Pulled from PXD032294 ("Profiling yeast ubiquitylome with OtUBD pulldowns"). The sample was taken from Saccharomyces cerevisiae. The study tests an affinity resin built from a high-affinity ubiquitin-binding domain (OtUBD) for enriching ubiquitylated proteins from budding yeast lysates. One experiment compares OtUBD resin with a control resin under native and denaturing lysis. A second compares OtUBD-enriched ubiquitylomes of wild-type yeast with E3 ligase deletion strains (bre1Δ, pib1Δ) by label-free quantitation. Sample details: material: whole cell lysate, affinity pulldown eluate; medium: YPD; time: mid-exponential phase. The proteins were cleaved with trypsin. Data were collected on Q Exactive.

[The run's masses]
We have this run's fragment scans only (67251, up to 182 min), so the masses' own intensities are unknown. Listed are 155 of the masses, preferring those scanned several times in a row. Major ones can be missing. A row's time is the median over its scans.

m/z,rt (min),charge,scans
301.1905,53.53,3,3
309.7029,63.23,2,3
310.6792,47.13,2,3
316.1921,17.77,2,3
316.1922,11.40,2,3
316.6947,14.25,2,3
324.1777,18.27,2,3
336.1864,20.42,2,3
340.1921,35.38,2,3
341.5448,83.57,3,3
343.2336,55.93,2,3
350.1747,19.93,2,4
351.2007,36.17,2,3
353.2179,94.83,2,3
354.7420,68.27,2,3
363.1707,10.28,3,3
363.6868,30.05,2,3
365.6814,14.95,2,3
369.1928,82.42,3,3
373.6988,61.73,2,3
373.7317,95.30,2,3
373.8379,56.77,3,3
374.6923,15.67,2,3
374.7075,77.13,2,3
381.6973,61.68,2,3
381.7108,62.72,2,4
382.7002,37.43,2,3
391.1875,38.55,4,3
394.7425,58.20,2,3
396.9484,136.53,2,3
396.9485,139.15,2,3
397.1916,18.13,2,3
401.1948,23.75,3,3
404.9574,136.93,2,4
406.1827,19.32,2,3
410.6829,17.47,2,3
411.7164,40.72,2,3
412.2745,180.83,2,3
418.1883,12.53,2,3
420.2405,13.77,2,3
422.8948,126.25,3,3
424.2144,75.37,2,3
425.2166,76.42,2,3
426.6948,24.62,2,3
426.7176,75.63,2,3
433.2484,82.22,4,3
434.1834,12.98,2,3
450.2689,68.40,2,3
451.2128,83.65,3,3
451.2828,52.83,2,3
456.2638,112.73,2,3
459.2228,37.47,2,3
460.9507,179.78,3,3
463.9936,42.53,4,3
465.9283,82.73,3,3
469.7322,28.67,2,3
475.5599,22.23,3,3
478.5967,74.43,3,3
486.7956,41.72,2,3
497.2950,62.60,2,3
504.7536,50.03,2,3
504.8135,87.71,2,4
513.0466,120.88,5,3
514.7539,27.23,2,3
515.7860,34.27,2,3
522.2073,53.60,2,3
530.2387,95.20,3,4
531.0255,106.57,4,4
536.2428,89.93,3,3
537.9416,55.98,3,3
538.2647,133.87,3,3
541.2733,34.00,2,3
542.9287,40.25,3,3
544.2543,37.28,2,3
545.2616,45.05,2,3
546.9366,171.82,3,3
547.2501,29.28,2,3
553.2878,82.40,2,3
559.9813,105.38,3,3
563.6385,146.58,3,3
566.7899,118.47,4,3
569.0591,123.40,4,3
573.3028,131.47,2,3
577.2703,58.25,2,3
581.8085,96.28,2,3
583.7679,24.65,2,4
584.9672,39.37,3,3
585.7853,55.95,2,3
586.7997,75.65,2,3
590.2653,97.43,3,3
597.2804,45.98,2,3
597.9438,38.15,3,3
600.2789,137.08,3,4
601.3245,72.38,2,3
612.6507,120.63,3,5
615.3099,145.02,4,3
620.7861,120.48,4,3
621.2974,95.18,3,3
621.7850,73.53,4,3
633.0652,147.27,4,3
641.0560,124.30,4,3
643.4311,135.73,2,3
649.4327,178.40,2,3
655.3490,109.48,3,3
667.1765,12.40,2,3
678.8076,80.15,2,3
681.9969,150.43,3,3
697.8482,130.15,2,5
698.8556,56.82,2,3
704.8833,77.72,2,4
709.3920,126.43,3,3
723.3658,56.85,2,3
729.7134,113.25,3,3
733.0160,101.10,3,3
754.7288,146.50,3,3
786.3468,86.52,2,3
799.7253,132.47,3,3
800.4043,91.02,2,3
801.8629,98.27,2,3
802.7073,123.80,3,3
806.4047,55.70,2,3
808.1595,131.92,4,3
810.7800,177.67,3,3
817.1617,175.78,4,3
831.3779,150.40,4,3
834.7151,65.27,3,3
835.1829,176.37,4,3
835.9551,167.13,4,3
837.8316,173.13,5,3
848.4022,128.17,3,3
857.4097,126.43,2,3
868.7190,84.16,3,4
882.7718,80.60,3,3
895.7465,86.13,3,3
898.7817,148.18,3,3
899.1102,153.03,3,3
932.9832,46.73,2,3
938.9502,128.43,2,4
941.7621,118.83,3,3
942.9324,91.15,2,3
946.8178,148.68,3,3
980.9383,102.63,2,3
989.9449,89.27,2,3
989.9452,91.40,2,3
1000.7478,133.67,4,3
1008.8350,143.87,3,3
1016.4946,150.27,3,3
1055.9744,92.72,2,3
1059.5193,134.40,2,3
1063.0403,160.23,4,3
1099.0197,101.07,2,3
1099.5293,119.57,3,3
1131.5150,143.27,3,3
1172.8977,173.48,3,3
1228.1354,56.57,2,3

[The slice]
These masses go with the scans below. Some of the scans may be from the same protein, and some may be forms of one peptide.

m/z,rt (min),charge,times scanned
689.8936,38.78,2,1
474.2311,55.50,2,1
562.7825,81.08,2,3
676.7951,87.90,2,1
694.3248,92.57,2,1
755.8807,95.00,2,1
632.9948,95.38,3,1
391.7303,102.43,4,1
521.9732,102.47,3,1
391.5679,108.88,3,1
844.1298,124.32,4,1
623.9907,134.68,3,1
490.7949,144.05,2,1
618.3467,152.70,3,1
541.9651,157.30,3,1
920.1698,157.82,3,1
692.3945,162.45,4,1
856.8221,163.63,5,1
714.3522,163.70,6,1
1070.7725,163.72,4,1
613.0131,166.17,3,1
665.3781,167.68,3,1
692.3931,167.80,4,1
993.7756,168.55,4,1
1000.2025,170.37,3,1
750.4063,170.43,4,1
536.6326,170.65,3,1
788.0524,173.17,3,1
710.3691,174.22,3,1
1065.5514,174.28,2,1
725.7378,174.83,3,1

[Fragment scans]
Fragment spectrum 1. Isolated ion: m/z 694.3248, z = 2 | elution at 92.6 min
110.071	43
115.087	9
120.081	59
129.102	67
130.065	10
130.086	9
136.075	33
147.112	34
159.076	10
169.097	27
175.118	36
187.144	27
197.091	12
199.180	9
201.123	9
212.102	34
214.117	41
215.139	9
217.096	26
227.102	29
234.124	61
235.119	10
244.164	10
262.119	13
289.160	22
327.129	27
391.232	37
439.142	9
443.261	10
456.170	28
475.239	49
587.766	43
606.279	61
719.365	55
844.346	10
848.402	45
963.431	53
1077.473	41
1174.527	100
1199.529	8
Ion assignments: y1 = 175.118, b2-NH3 = 197.091, NP internal = 212.102, b2 = 214.117, y2 = 289.160, PND internal = 327.129, PNDE internal = 456.170, y3 = 475.239, y9++ = 587.766, y4 = 606.279, y5 = 719.365, y6 = 848.402, y7 = 963.431, y8 = 1077.473, y9 = 1174.527
Match: VNPNDELMWNR (prob. 99%)
From: Peroxisomal targeting signal receptor (PEX5, P35056)

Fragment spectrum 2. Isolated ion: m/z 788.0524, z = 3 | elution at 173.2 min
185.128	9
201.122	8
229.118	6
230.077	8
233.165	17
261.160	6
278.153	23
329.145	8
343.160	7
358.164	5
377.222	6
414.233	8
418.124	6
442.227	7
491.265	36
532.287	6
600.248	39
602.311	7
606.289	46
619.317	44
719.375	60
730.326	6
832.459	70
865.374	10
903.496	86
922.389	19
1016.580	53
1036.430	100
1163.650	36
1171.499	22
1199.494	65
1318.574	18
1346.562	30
Ion assignments: LA internal = 185.128, VE-CO internal = 201.122, VE internal = 229.118, DN internal = 230.077, FL-CO internal = 233.165, FL internal = 261.160, y2 = 278.153, DNV internal = 329.145, LDN internal = 343.160, y3 = 377.222, PC(+45.99)GN internal = 418.124, LDNV internal = 442.227, y4 = 491.265, b4 = 532.287, b10++ = 600.248, y5 = 606.289, b5 = 619.317, y6 = 719.375, b12++ = 730.326, y7 = 832.459, b7 = 865.374, y8 = 903.496, b8 = 922.389, y9 = 1016.580, b9 = 1036.430, y10 = 1163.650, a10 = 1171.499, b10 = 1199.494, a11 = 1318.574, b11 = 1346.562
Match: RVEFSPC(+45.99)GNYFLAILDNVMK (prob. 99%)
From: Eukaryotic translation initiation factor 3 subunit I (TIF34, P40217)

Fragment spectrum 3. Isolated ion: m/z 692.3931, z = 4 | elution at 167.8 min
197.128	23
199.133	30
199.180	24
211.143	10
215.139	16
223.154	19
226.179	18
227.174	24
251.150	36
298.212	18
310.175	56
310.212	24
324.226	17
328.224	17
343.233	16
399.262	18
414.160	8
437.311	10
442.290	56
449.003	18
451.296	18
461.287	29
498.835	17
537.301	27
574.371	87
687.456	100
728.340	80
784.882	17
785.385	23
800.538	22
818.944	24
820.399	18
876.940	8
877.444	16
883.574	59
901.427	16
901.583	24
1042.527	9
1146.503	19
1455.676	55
Ion assignments: LT-H2O internal = 197.128, LI-CO internal = 199.180, LP internal = 211.143, LT internal = 215.139, a2 = 223.154, LI internal = 227.174, b2 = 251.150, LLA internal = 298.212, y2 = 310.175, LLT-H2O internal = 310.212, LPL internal = 324.226, LLT internal = 328.224, TLLA internal = 399.262, PSND internal = 414.160, LPLI internal = 437.311, b8-H2O++ = 442.290, b8++ = 451.296, b4 = 461.287, b9-H2O++ = 498.835, y4 = 537.301, b5 = 574.371, b6 = 687.456, y12++ = 728.340, y13++ = 784.882, y13++ isotope = 785.385, b7 = 800.538, y14++ = 820.399, y15++ = 876.940, y15++ isotope = 877.444, b8-H2O = 883.574, b8 = 901.583, y8 = 1042.527, y12 = 1455.676
Match: HLPLILLTLLALPSNDKDFDNIYK (prob. 99%)
From: Protein DOP1 (DOP1, Q03921)

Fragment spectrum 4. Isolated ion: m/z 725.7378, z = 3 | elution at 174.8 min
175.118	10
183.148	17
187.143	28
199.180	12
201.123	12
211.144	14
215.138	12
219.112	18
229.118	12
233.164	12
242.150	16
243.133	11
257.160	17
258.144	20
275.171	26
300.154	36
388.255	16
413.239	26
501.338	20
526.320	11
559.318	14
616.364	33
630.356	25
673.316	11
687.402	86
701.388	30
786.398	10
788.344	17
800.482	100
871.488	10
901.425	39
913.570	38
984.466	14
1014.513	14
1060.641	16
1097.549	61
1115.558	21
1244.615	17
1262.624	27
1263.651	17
Ion assignments: a2 = 183.148, LT-CO internal = 187.143, DL-CO internal = 201.123, b2 = 211.144, LT internal = 215.138, DL internal = 229.118, IQ internal = 242.150, y2-H2O = 257.160, y2-NH3 = 258.144, y2 = 275.171, IAD internal = 300.154, y3 = 388.255, LIAD internal = 413.239, y4 = 501.338, y5 = 616.364, PPFTTE internal = 673.316, y6 = 687.402, b7 = 786.398, y7 = 800.482, b8 = 901.425, y8 = 913.570, b9 = 1014.513, y9 = 1060.641, b10-H2O = 1097.549, b10 = 1115.558, b11-H2O = 1244.615, b11 = 1262.624
Match: LPPFTTEDLTFLIADLIQK (prob. 99%)
From: Protein DOP1 (DOP1, Q03921)

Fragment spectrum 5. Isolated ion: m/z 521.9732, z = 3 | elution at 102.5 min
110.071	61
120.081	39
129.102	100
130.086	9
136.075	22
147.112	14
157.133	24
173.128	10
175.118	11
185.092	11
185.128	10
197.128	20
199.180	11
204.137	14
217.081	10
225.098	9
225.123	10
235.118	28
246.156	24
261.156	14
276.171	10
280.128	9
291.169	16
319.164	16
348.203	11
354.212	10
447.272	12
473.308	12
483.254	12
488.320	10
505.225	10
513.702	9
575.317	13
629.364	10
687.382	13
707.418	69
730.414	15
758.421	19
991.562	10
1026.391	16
Ion assignments: H immonium = 110.071, F immonium = 120.081, y1-H2O = 129.102, y1-NH3 = 130.086, y1 = 147.112, y2 = 261.156, b2 = 276.171, PHL internal = 348.203, y6++ = 354.212, VPHL internal = 447.272, y4 = 473.308, PSLNA internal = 483.254, b6 = 687.382, y6 = 707.418, b7 = 758.421, y9 = 991.562
Match: KFPSLNAVPHLVNK (prob. 99%)
From: Protein DOP1 (DOP1, Q03921)

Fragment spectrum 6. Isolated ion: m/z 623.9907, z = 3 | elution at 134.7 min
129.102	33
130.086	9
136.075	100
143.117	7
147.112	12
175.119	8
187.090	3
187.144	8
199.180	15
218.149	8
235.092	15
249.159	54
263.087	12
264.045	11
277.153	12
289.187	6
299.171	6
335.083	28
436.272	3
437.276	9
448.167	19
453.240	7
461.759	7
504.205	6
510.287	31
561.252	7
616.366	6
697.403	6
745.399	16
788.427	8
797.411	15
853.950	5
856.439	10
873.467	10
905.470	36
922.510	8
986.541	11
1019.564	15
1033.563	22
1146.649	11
Ion assignments: y1-H2O = 129.102, y1-NH3 = 130.086, Y immonium = 136.075, y1 = 147.112, y2 = 218.149, LC(+45.99)-CO internal = 235.092, a2 = 249.159, LC(+45.99) internal = 263.087, C(+45.99)N internal = 264.045, b2 = 277.153, y3 = 289.187, NAL internal = 299.171, C(+45.99)NA internal = 335.083, LC(+45.99)NA internal = 448.167, y8++ = 453.240, PYNE internal = 504.205, y14++ = 797.411, y15++ = 853.950, y8 = 905.470, y9 = 1033.563, y10 = 1146.649
Match: YLC(+45.99)NALIKPYNEIAAK (prob. 99%)
From: 5'-deoxynucleotidase YBR242W (YBR242W, P38331)

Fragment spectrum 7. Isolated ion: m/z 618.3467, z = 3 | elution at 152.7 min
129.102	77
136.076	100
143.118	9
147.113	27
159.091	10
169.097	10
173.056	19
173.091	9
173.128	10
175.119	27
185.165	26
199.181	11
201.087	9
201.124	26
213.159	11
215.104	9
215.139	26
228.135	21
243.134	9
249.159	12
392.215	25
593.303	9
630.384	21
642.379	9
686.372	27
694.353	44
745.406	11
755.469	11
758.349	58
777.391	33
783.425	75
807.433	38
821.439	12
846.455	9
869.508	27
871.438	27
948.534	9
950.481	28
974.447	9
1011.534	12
Ion assignments: y1 = 175.119, y5-CH4SO = 593.303, b6 = 642.379, y6-CH4SO = 694.353, b7 = 755.469, y6 = 758.349, y7-CH4SO = 807.433, b8 = 869.508, y7 = 871.438
Match: TKAEIVLNILTTM(+15.99)FSR (prob. 90%)
From: Phenylalanine--tRNA ligase beta subunit (FRS1, P15624)

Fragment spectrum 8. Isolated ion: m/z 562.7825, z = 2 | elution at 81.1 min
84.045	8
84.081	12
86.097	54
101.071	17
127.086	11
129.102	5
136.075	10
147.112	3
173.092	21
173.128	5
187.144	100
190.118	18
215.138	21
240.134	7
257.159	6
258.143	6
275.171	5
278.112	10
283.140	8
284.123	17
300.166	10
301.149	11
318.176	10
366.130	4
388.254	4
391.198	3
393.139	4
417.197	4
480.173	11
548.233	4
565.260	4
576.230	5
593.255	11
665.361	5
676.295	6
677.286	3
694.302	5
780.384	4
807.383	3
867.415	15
Ion assignments: K-NH3 immonium = 84.081, L/I immonium = 86.097, y1-H2O = 129.102, Y immonium = 136.075, y1 = 147.112, b2 = 278.112, y3-H2O = 300.166, y3-NH3 = 301.149, y3 = 318.176, b3 = 393.139, DTIS internal = 417.197, b6-H2O = 676.295, b6 = 694.302, b7 = 807.383
Match: YNDTISLNGK (prob. 99%)
From: Pentamidine resistance factor, mitochondrial (PNT1, P38969)

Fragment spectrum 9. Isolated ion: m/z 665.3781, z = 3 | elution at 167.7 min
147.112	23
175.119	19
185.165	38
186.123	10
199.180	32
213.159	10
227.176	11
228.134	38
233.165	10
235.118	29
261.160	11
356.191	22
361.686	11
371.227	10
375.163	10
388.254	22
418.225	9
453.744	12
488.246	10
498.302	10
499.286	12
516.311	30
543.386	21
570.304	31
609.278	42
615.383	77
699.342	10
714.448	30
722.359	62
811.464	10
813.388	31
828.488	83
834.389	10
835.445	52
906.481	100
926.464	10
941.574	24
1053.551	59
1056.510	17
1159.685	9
Ion assignments: y1 = 147.112, IL-CO internal = 199.180, IL internal = 227.176, LN internal = 228.134, FL-CO internal = 233.165, b2 = 235.118, FL internal = 261.160, VQQ internal = 356.191, b6++ = 361.686, y3-NH3 = 371.227, PNY internal = 375.163, y3 = 388.254, b7++ = 418.225, b8++ = 453.744, PNYI internal = 488.246, y4-H2O = 498.302, y4-NH3 = 499.286, y4 = 516.311, b5 = 609.278, y5 = 615.383, y6 = 714.448, b6 = 722.359, y7-NH3 = 811.464, y7 = 828.488, b7 = 835.445, b8 = 906.481, y8 = 941.574, b9 = 1053.551, y10 = 1159.685
Match: PHPNYILAFLNVVQQLK (prob. 99%)
From: 5'-deoxynucleotidase YBR242W (YBR242W, P38331)

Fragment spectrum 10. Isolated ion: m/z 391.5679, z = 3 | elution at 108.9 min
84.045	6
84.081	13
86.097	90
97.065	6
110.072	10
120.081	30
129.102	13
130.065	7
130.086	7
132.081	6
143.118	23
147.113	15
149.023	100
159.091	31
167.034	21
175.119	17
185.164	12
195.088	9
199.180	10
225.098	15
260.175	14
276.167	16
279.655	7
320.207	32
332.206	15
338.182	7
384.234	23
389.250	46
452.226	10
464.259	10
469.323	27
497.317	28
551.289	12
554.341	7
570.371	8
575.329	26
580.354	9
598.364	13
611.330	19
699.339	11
Ion assignments: L/I immonium = 86.097, W immonium = 159.091, y1 = 175.119, y2 = 276.167, y4-NH3++ = 279.655, b4 = 384.234, y3 = 389.250, a5 = 469.323, b5 = 497.317, a6 = 570.371, y4 = 575.329, b6-H2O = 580.354, b6 = 598.364
Match: RLGGLTWLTR (prob. 99%)
From: Protein DOP1 (DOP1, Q03921)

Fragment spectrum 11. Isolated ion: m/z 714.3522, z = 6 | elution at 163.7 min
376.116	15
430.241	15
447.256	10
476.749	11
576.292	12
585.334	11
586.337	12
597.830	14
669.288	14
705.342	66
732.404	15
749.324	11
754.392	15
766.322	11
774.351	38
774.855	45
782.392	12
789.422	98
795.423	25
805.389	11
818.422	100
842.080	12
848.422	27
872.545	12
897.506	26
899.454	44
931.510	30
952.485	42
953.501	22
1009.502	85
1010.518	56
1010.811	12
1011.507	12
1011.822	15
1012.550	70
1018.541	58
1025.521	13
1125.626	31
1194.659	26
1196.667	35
Ion assignments: MED internal = 376.116, y8++ = 476.749, y5 = 585.334, y5 isotope = 586.337, y6 = 732.404, y7 = 789.422, y8 = 952.485, y9 = 1009.502, b26+++ = 1010.811
Match: EDKDILHVDIPVTRPDILHAC(+45.99)DIMEDAAVGYGFNNLPK with an M+1 precursor (prob. 60%)
From: Phenylalanine--tRNA ligase beta subunit (FRS1, P15624), if the peptide is right

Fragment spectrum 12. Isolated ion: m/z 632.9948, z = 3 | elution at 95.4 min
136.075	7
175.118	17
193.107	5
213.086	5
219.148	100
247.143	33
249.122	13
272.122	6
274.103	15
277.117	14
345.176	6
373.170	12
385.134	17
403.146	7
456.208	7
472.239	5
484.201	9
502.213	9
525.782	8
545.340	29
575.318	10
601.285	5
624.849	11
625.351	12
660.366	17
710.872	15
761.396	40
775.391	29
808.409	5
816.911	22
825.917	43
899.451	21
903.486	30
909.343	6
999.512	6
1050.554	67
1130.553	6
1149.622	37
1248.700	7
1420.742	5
Ion assignments: y1 = 175.118, a2 = 219.148, b2 = 247.143, FE-CO internal = 249.122, GDV internal = 272.122, TGD internal = 274.103, FE internal = 277.117, TGDV internal = 373.170, ETGD internal = 403.146, DDKL internal = 472.239, y8++ = 525.782, y4 = 545.340, y9++ = 575.318, y10++ = 624.849, y10++ isotope = 625.351, y5 = 660.366, y12++ = 710.872, y13++ = 761.396, y6 = 775.391, y14-H2O++ = 816.911, y14++ = 825.917, y15++ = 899.451, y7 = 903.486, y8 = 1050.554, y9 = 1149.622, y10 = 1248.700, y12 = 1420.742
Match: VFETGDVVFKDDKLER (prob. 99%)
From: Phenylalanine--tRNA ligase beta subunit (FRS1, P15624)

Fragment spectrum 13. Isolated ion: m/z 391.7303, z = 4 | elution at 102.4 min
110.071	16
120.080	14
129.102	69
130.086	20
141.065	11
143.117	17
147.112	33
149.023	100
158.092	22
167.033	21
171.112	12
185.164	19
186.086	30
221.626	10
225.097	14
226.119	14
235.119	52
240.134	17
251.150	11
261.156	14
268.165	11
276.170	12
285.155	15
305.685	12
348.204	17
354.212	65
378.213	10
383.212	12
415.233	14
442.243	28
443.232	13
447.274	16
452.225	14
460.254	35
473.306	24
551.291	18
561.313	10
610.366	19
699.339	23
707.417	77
Same neutral mass as scan 5, at another charge and at about the same time. Recurring here: scan 5's b2, y1, y2, y4, y6 and y6++.
Ion assignments: H immonium = 110.071, F immonium = 120.080, y1-H2O = 129.102, y1-NH3 = 130.086, AV-CO internal = 143.117, y1 = 147.112, NA-CO internal = 158.092, AV internal = 171.112, NA internal = 186.086, b4-H2O++ = 221.626, PH internal = 235.119, HL internal = 251.150, y2 = 261.156, AVP internal = 268.165, b2 = 276.170, NAV internal = 285.155, y5++ = 305.685, PHL internal = 348.204, y6++ = 354.212, b4-H2O = 442.243, b4-NH3 = 443.232, b4 = 460.254, y4 = 473.306, PHLVN internal = 561.313, y5 = 610.366, y6 = 707.417
Match: KFPSLNAVPHLVNK (prob. 99%)
From: Protein DOP1 (DOP1, Q03921)

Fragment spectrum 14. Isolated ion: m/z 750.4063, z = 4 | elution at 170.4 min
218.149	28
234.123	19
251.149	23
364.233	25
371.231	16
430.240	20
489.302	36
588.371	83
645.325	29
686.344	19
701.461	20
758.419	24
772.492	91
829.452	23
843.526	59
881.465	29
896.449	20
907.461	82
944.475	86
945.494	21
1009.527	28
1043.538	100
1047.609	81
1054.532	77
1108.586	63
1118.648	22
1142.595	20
Ion assignments: y2 = 218.149, b2 = 251.149, b3 = 364.233, ALVS internal = 371.231, y5 = 489.302, y6 = 588.371, y7 = 701.461, y8 = 772.492, y9 = 843.526, b18-H2O++ = 896.449, b8 = 907.461, y11 = 1047.609, b9 = 1054.532, y12 = 1118.648
Match: LHIVSENNFPTAAGLASSAAGFAALVSAIAK (prob. 90%)
From: Diphosphomevalonate decarboxylase (MVD1, P32377)

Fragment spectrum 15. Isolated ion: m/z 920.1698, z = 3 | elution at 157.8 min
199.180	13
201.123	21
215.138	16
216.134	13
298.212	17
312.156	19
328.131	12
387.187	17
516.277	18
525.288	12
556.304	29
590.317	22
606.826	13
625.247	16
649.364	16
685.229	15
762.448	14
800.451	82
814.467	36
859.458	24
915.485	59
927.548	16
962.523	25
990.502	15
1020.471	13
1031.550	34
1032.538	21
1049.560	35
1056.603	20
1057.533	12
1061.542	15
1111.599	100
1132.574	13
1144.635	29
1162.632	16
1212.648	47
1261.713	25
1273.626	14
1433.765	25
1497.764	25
Ion assignments: SL internal = 201.123, IT internal = 215.138, b3 = 298.212, PVD internal = 312.156, y3-H2O = 387.187, b10-H2O++ = 516.277, b10++ = 525.288, y10++ = 556.304, y5 = 590.317, y11++ = 606.826, b6 = 649.364, b7 = 762.448, y7 = 800.451, y8 = 915.485, b9 = 962.523, y19-NH3++ = 990.502, b10-H2O = 1031.550, b10 = 1049.560, y10 = 1111.599, b11-H2O = 1144.635, b11 = 1162.632, y11 = 1212.648, b12 = 1261.713, b14 = 1433.765, y14 = 1497.764
Match: IALVHDIAESLVGDITPVDPIGKEEK (prob. 99%)
From: 5'-deoxynucleotidase YBR242W (YBR242W, P38331)

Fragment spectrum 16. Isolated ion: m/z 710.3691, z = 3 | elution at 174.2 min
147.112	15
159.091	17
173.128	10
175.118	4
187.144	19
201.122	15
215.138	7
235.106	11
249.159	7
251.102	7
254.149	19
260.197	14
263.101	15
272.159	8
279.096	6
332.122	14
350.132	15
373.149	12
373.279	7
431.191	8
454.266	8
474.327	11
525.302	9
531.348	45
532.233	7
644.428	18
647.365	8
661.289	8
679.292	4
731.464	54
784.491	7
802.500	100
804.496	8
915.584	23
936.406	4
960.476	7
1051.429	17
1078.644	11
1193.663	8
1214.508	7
Ion assignments: y1 = 147.112, W immonium = 159.091, VT-CO internal = 173.128, y3++ = 187.144, VT internal = 201.122, TL internal = 215.138, a2 = 235.106, DY-CO internal = 251.102, IAS-H2O internal = 254.149, y2 = 260.197, b2 = 263.101, IAS internal = 272.159, DY internal = 279.096, b3-H2O = 332.122, b3 = 350.132, WAD internal = 373.149, y3 = 373.279, b4-H2O = 431.191, y4 = 474.327, y5 = 531.348, b5-H2O = 532.233, y6 = 644.428, b6 = 679.292, y7 = 731.464, y8-H2O = 784.491, y8 = 802.500, y9 = 915.584, b8 = 936.406, b9 = 1051.429, y10 = 1078.644, y11 = 1193.663, b10 = 1214.508
Match: FDSVTEWADYIASLGTLLK (prob. 90%)
From: Protein DOP1 (DOP1, Q03921)

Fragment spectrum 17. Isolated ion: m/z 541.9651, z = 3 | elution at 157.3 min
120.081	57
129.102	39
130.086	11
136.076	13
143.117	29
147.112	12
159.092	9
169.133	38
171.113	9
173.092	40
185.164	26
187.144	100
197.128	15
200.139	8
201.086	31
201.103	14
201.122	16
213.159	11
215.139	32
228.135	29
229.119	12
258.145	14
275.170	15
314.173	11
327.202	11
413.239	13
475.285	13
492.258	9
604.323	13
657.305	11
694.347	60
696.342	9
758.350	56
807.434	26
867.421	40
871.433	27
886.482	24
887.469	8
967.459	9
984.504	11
Relative to scan 7, this peptide measures about 229.14 Da lighter. The peaks in common include scan 7's y6 and y7. Shifted by that mass: that scan's b6 to 413.239 (b4 here).
Ion assignments: F immonium = 120.081, a2 = 173.092, b2 = 201.086, b3 = 314.173, VLN internal = 327.202, b4 = 413.239, y4-CH4SO = 492.258, y5 = 657.305, y6-CH4SO = 694.347, y6 = 758.350, y7-CH4SO = 807.434, y7 = 871.433, y8 = 984.504
Match: AEIVLNILTTM(+15.99)FSR (prob. 99%)
From: Phenylalanine--tRNA ligase beta subunit (FRS1, P15624)

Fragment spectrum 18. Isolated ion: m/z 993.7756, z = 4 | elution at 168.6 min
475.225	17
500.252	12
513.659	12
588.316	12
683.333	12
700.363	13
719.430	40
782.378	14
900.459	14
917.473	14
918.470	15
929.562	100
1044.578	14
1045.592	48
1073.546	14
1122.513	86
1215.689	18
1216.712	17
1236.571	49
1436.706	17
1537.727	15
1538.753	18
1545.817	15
Ion assignments: y5 = 683.333, y6 = 782.378, b20++ = 1045.592, y9 = 1122.513, y10 = 1236.571, y12 = 1436.706, y13 = 1537.727, y27++ = 1545.817
Match: VAPLPSNNSLHLPLPIDVVLDEVTSLNPQDVQNEHR with an M+2 precursor (prob. 55%)
From: Bud site selection protein 7 (BUD7, Q08754), if the peptide is right

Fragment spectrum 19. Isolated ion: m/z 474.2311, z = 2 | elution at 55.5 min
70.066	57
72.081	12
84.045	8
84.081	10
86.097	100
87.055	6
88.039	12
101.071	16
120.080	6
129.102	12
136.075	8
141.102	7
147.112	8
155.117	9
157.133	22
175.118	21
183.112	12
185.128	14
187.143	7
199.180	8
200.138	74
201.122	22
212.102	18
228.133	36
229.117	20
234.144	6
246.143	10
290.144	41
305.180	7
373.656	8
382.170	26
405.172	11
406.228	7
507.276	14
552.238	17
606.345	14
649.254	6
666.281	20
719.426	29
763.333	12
Ion assignments: P immonium = 70.066, L/I immonium = 86.097, N immonium = 87.055, D immonium = 88.039, F immonium = 120.080, a2 = 157.133, y1 = 175.118, b2 = 185.128, PN internal = 212.102, y2 = 290.144, y6-NH3++ = 373.656, y6++ = 382.170, y3 = 405.172, y4 = 552.238, y5-NH3 = 649.254, y5 = 666.281, y6 = 763.333
Match: LAPNFN(+0.98)DR (prob. 99%)
From: Phenylalanine--tRNA ligase beta subunit (FRS1, P15624)

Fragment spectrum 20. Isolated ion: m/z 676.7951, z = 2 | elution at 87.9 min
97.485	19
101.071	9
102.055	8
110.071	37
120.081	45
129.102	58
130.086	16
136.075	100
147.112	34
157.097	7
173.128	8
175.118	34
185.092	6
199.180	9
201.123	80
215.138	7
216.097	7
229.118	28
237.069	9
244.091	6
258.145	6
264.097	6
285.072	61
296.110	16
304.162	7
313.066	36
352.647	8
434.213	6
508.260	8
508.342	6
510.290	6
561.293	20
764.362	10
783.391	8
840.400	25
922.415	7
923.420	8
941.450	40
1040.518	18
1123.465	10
Ion assignments: y1-H2O = 129.102, y1-NH3 = 130.086, Y immonium = 136.075, y1 = 147.112, VT-CO internal = 173.128, VT internal = 201.123, GSA internal = 216.097, VTG internal = 258.145, a2 = 285.072, b2 = 313.066, y4 = 510.290, y7 = 783.391, y8 = 840.400, y9 = 941.450, y10 = 1040.518
Match: YC(+45.99)VTGSADYSIK (prob. 99%)
From: Eukaryotic translation initiation factor 3 subunit I (TIF34, P40217)

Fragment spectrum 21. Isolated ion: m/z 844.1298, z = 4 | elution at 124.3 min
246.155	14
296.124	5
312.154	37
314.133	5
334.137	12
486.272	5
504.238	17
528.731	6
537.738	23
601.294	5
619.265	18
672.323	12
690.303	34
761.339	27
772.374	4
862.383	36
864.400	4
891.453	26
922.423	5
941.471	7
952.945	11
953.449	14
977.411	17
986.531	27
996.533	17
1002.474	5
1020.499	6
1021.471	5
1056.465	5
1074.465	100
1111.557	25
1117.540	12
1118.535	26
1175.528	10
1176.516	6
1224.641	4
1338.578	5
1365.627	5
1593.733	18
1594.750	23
Ion assignments: y2 = 246.155, TPD-H2O internal = 296.124, PVD internal = 312.154, TPD internal = 314.133, FAD internal = 334.137, b5 = 486.272, y4 = 504.238, y10-H2O++ = 528.731, y10++ = 537.738, b6 = 601.294, y5 = 619.265, b7 = 672.323, y6 = 690.303, y7 = 761.339, y8 = 862.383, b9 = 922.423, b18++ = 952.945, b18++ isotope = 953.449, y9 = 977.411, y10-H2O = 1056.465, y10 = 1074.465, y12 = 1338.578, b13 = 1365.627, b15 = 1593.733, b15 isotope = 1594.750
Match: IGPFADASYKEGEVEPVDMYTPDTAADEEAR (prob. 99%)
From: Pheromone alpha factor receptor (STE2, D6VTK4)

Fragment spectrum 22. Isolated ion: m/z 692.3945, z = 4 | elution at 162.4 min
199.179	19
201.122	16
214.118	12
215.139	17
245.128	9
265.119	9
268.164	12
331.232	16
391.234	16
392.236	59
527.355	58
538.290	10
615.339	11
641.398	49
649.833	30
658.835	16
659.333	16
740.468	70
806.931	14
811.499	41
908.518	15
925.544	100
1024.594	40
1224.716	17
Ion assignments: none made
Match: unassigned

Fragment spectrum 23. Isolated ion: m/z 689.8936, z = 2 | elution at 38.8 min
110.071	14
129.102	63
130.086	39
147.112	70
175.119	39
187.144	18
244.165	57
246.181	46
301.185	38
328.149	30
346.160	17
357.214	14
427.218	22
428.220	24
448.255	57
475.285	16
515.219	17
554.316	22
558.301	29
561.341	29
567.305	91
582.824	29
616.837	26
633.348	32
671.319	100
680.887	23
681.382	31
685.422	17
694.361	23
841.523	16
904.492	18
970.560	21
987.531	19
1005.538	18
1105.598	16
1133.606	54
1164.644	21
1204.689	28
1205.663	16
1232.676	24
Ion assignments: H immonium = 110.071, y1-H2O = 129.102, y1-NH3 = 130.086, y1 = 147.112, a2 = 187.144, a3 = 244.165, y2 = 246.181, y3-NH3 = 357.214, y4 = 475.285, y9++ = 554.316, b10-H2O++ = 558.301, b10++ = 567.305, y10++ = 582.824, b11++ = 616.837, y11++ = 633.348, prec-H2O++ = 680.887, prec-NH3++ = 681.382, y6 = 685.422, b6 = 694.361, y7 = 841.523, b8 = 904.492, y8 = 970.560, b9-H2O = 987.531, b9 = 1005.538, b10 = 1133.606, y10 = 1164.644, b11 = 1232.676
Match: LTGHERPLTQVK (prob. 99%)
From: Eukaryotic translation initiation factor 3 subunit I (TIF34, P40217)

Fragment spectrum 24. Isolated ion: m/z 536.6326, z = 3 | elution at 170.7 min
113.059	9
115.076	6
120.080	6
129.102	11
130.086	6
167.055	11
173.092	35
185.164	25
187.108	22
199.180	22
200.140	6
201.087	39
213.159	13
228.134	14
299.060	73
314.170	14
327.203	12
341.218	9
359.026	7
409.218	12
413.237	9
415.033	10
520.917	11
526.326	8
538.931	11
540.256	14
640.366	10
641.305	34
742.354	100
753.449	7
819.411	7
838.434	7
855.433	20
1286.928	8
Against scan 17, this peptide measures about 16.00 Da lighter. Recurring here: scan 17's b2, b3 and b4. Shifted by that mass: that scan's y5 to 641.305, y6 to 742.354, y7 to 855.433.
Ion assignments: F immonium = 120.080, a2 = 173.092, IV-CO internal = 185.164, LN-CO internal = 200.140, b2 = 201.087, IV internal = 213.159, LN internal = 228.134, b3 = 314.170, VLN internal = 327.203, LNI internal = 341.218, y3 = 409.218, b4 = 413.237, b5 = 526.326, y4 = 540.256, b6 = 640.366, y5 = 641.305, y6 = 742.354, b7 = 753.449, y7 = 855.433
Match: AEIVLNILTTMFSR (prob. 99%)
From: Phenylalanine--tRNA ligase beta subunit (FRS1, P15624)

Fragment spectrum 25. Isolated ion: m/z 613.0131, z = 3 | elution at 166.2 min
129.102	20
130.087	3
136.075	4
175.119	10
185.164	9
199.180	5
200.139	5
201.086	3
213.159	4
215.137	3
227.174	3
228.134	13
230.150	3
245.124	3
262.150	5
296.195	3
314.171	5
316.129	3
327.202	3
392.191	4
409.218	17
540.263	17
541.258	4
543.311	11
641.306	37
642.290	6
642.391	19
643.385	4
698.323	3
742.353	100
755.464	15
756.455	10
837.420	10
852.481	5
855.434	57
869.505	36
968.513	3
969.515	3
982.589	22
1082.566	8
Compared with scan 7, this peptide measures about 16.00 Da lighter. Shared peaks include scan 7's b7, b8 and y1. Moved by the same mass: scan 7's y6 to 742.353, y7 to 855.434.
Ion assignments: y1 = 175.119, IV-CO internal = 185.164, IL-CO internal = 199.180, KA internal = 200.139, AE internal = 201.086, IV internal = 213.159, LT internal = 215.137, IL internal = 227.174, LN internal = 228.134, b2 = 230.150, y2-NH3 = 245.124, y2 = 262.150, AEI internal = 314.171, VLN internal = 327.202, y3-NH3 = 392.191, y3 = 409.218, y4 = 540.263, b5 = 543.311, y5 = 641.306, y6 = 742.353, b7 = 755.464, y7-H2O = 837.420, b8-NH3 = 852.481, y7 = 855.434, b8 = 869.505, y8 = 968.513, y8 isotope = 969.515, b9 = 982.589, y9 = 1082.566
Match: TKAEIVLNILTTMFSR (prob. 98%)
From: Phenylalanine--tRNA ligase beta subunit (FRS1, P15624)

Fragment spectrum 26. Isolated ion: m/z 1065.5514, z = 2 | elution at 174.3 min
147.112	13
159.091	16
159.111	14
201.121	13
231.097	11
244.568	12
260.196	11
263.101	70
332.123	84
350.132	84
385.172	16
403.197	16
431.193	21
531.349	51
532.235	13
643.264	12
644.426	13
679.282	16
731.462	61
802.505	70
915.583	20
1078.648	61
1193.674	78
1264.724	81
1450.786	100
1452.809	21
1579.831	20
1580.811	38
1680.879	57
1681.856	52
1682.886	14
Ion assignments: y1 = 147.112, W immonium = 159.091, VT internal = 201.121, TE internal = 231.097, y2 = 260.196, b2 = 263.101, b3-H2O = 332.123, b3 = 350.132, b4-H2O = 431.193, y5 = 531.349, b5-H2O = 532.235, y6 = 644.426, b6 = 679.282, y7 = 731.462, y8 = 802.505, y9 = 915.583, y10 = 1078.648, y11 = 1193.674, y12 = 1264.724, y13 = 1450.786, y14 = 1579.831, y15 = 1680.879
Match: FDSVTEWADYIASLGTLLK with an M+1 precursor (prob. 90%)
From: Protein DOP1 (DOP1, Q03921)

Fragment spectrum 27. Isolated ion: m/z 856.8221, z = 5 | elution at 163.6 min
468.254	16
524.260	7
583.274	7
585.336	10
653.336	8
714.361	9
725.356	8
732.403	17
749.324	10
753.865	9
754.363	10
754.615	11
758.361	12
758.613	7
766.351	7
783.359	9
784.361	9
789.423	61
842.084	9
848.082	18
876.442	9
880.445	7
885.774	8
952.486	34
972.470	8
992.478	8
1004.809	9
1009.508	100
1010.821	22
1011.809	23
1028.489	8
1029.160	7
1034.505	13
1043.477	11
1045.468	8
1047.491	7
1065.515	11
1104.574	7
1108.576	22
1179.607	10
Ion assignments: b9-H2O++ = 524.260, b5-H2O = 583.274, y5 = 585.336, b6 = 714.361, y6 = 732.403, y7 = 789.423, b22+++ = 848.082, b23+++ = 885.774, y8 = 952.486, b25+++ = 972.470, y9-NH3 = 992.478, y9 = 1009.508, b26+++ = 1010.821, b27+++ = 1034.505, b9-H2O = 1047.491, b9 = 1065.515, y10 = 1108.576, y11 = 1179.607
Match: EDKDILHVDIPVTRPDILHAC(+45.99)DIMEDAAVGYGFNNLPK (prob. 90%)
From: Phenylalanine--tRNA ligase beta subunit (FRS1, P15624)

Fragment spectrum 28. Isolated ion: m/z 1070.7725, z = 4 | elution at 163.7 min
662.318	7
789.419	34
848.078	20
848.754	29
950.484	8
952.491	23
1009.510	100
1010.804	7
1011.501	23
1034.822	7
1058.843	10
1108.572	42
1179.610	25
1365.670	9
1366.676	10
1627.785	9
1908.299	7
Same neutral mass as scan 27, in a different charge state and at about the same time. The peaks in common include that scan's b22+++, b26+++, y7, y8, y9, y10 and y11.
Ion assignments: y7 = 789.419, b22+++ = 848.078, b8 = 950.484, y8 = 952.491, y9 = 1009.510, b26+++ = 1010.804, y28+++ = 1034.822, y10 = 1108.572, y11 = 1179.610, y13 = 1365.670, y13 isotope = 1366.676, b29-NH3++ = 1627.785
Match: EDKDILHVDIPVTRPDILHAC(+45.99)DIMEDAAVGYGFNNLPK (prob. 90%)
From: Phenylalanine--tRNA ligase beta subunit (FRS1, P15624)

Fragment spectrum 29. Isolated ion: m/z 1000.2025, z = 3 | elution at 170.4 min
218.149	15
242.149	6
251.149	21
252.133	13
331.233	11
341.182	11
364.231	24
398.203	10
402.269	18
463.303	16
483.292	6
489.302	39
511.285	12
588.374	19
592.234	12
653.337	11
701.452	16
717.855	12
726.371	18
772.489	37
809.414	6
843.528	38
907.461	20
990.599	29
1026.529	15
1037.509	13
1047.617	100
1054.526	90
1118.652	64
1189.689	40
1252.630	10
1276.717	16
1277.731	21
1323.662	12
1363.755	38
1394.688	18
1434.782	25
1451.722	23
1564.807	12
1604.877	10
Same neutral mass as scan 14, at another charge and at about the same time. Shared peaks include scan 14's y2, y5, y6, y7, y8, y9, y11 and y12.
Ion assignments: y2 = 218.149, AGL internal = 242.149, b2 = 251.149, y3 = 331.233, PTAA internal = 341.182, b3 = 364.231, PTAAG internal = 398.203, y4 = 402.269, b4 = 463.303, y5 = 489.302, PTAAGL internal = 511.285, y6 = 588.374, b12-H2O++ = 653.337, y7 = 701.452, b14-NH3++ = 717.855, b14++ = 726.371, y8 = 772.489, b16-H2O++ = 809.414, y9 = 843.528, b8 = 907.461, y10 = 990.599, a9 = 1026.529, b9-NH3 = 1037.509, y11 = 1047.617, b9 = 1054.526, y12 = 1118.652, y13 = 1189.689, b11 = 1252.630, y14 = 1276.717, y14 isotope = 1277.731, b12 = 1323.662, y15 = 1363.755, b13 = 1394.688, y16 = 1434.782, b14 = 1451.722, b15 = 1564.807
Match: LHIVSENNFPTAAGLASSAAGFAALVSAIAK (prob. 99%)
From: Diphosphomevalonate decarboxylase (MVD1, P32377)

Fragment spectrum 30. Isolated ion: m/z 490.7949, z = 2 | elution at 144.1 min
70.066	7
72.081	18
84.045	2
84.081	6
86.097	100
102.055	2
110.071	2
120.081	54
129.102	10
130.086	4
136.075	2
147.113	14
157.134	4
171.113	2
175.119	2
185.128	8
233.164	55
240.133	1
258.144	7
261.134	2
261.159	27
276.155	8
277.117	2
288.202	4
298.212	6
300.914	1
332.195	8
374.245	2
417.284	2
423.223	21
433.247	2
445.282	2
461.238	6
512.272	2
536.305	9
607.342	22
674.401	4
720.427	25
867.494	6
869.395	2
Ion assignments: E-H2O immonium = 84.045, K-NH3 immonium = 84.081, L/I immonium = 86.097, E immonium = 102.055, F immonium = 120.081, y1-H2O = 129.102, y1-NH3 = 130.086, y1 = 147.113, IA-CO internal = 157.134, IA internal = 185.128, a2 = 233.164, y2-H2O = 258.144, b2 = 261.159, y2 = 276.155, FE internal = 277.117, IAI internal = 298.212, FIA internal = 332.195, b3 = 374.245, a4 = 417.284, y3 = 423.223, b4 = 445.282, AIFE internal = 461.238, y4 = 536.305, y5 = 607.342, y6 = 720.427, y7 = 867.494
Match: LFIAIFEK (prob. 99%)
From: Protein DOP1 (DOP1, Q03921)

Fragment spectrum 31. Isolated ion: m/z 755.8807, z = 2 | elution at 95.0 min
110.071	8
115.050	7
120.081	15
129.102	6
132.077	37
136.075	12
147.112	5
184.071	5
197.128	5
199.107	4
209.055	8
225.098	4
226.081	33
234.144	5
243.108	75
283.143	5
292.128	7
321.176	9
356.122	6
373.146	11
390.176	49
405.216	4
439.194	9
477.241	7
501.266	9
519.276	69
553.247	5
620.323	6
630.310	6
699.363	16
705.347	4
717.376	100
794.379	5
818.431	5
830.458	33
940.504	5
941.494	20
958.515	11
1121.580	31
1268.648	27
Ion assignments: F immonium = 120.081, y1-H2O = 129.102, Y immonium = 136.075, y1 = 147.112, PT internal = 199.107, b2-H2O = 225.098, b2-NH3 = 226.081, y2 = 234.144, b2 = 243.108, YQ internal = 292.128, y3 = 321.176, b3-NH3 = 373.146, b3 = 390.176, QFY internal = 439.194, y5-H2O = 501.266, y5 = 519.276, y6 = 620.323, y7-H2O = 699.363, y7 = 717.376, b6 = 794.379, y8 = 830.458, y9-H2O = 940.504, y9-NH3 = 941.494, y9 = 958.515, y10 = 1121.580, y11 = 1268.648
Match: NQFYQLPTPTSSK (prob. 99%)
From: Pheromone alpha factor receptor (STE2, D6VTK4)

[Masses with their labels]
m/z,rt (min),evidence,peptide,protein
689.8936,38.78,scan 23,LTGHERPLTQVK,TIF34
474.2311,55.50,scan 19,LAPNFN(+0.98)DR,FRS1
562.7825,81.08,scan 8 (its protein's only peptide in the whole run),YNDTISLNGK,PNT1 (rests on one peptide)
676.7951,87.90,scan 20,YC(+45.99)VTGSADYSIK,TIF34
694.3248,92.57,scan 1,VNPNDELMWNR,PEX5
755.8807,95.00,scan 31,NQFYQLPTPTSSK,STE2
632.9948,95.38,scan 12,VFETGDVVFKDDKLER,FRS1
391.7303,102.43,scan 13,KFPSLNAVPHLVNK,DOP1
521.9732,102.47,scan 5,KFPSLNAVPHLVNK,DOP1
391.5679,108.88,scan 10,RLGGLTWLTR,DOP1
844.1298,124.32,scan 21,IGPFADASYKEGEVEPVDMYTPDTAADEEAR,STE2
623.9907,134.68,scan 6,YLC(+45.99)NALIKPYNEIAAK,YBR242W
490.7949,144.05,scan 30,LFIAIFEK,DOP1
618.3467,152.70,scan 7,TKAEIVLNILTTM(+15.99)FSR,FRS1
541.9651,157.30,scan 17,AEIVLNILTTM(+15.99)FSR,FRS1
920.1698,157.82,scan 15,IALVHDIAESLVGDITPVDPIGKEEK,YBR242W
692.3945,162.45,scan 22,unassigned,-
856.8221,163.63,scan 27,EDKDILHVDIPVTRPDILHAC(+45.99)DIMEDAAVGYGFNNLPK,FRS1
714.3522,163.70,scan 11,EDKDILHVDIPVTRPDILHAC(+45.99)DIMEDAAVGYGFNNLPK with an M+1 precursor (uncertain),"FRS1, if the peptide is right"
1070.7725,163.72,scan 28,EDKDILHVDIPVTRPDILHAC(+45.99)DIMEDAAVGYGFNNLPK,FRS1
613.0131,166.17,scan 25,TKAEIVLNILTTMFSR,FRS1
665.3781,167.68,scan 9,PHPNYILAFLNVVQQLK,YBR242W
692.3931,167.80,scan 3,HLPLILLTLLALPSNDKDFDNIYK,DOP1
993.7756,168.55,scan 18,VAPLPSNNSLHLPLPIDVVLDEVTSLNPQDVQNEHR with an M+2 precursor (uncertain),"BUD7, if the peptide is right"
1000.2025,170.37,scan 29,LHIVSENNFPTAAGLASSAAGFAALVSAIAK,MVD1
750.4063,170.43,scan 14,LHIVSENNFPTAAGLASSAAGFAALVSAIAK,MVD1
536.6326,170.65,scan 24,AEIVLNILTTMFSR,FRS1
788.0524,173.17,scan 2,RVEFSPC(+45.99)GNYFLAILDNVMK,TIF34
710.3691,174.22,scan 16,FDSVTEWADYIASLGTLLK,DOP1
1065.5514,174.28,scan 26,FDSVTEWADYIASLGTLLK with an M+1 precursor,DOP1
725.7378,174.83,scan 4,LPPFTTEDLTFLIADLIQK,DOP1

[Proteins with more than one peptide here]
- Scans 2, 20 and 23: 3 peptides of Eukaryotic translation initiation factor 3 subunit I (TIF34, P40217). These scans cover residues 6-17, 66-77 and 98-117 of its 347 residues.
- Scans 3, 4, 5, 10, 13, 16, 26 and 30: 6 peptides of Protein DOP1 (DOP1, Q03921). These scans cover residues 35-53, 211-234, 500-523, 588-606 and 624-631 of its 1698 residues.
- Scans 6, 9 and 15: 3 peptides of 5'-deoxynucleotidase YBR242W (YBR242W, P38331). These scans cover residues 43-59, 104-129 and 139-154 of its 238 residues.
- Scans 7, 12, 17, 19, 24, 25, 27 and 28: 5 peptides of Phenylalanine--tRNA ligase beta subunit (FRS1, P15624). These scans cover residues 250-265, 288-295, 333-370 and 467-482 of its 595 residues. Scan 11 may belong here too.
- Scans 21 and 31: 2 peptides of Pheromone alpha factor receptor (STE2, D6VTK4). These scans cover residues 375-387 and 391-421 of its 431 residues.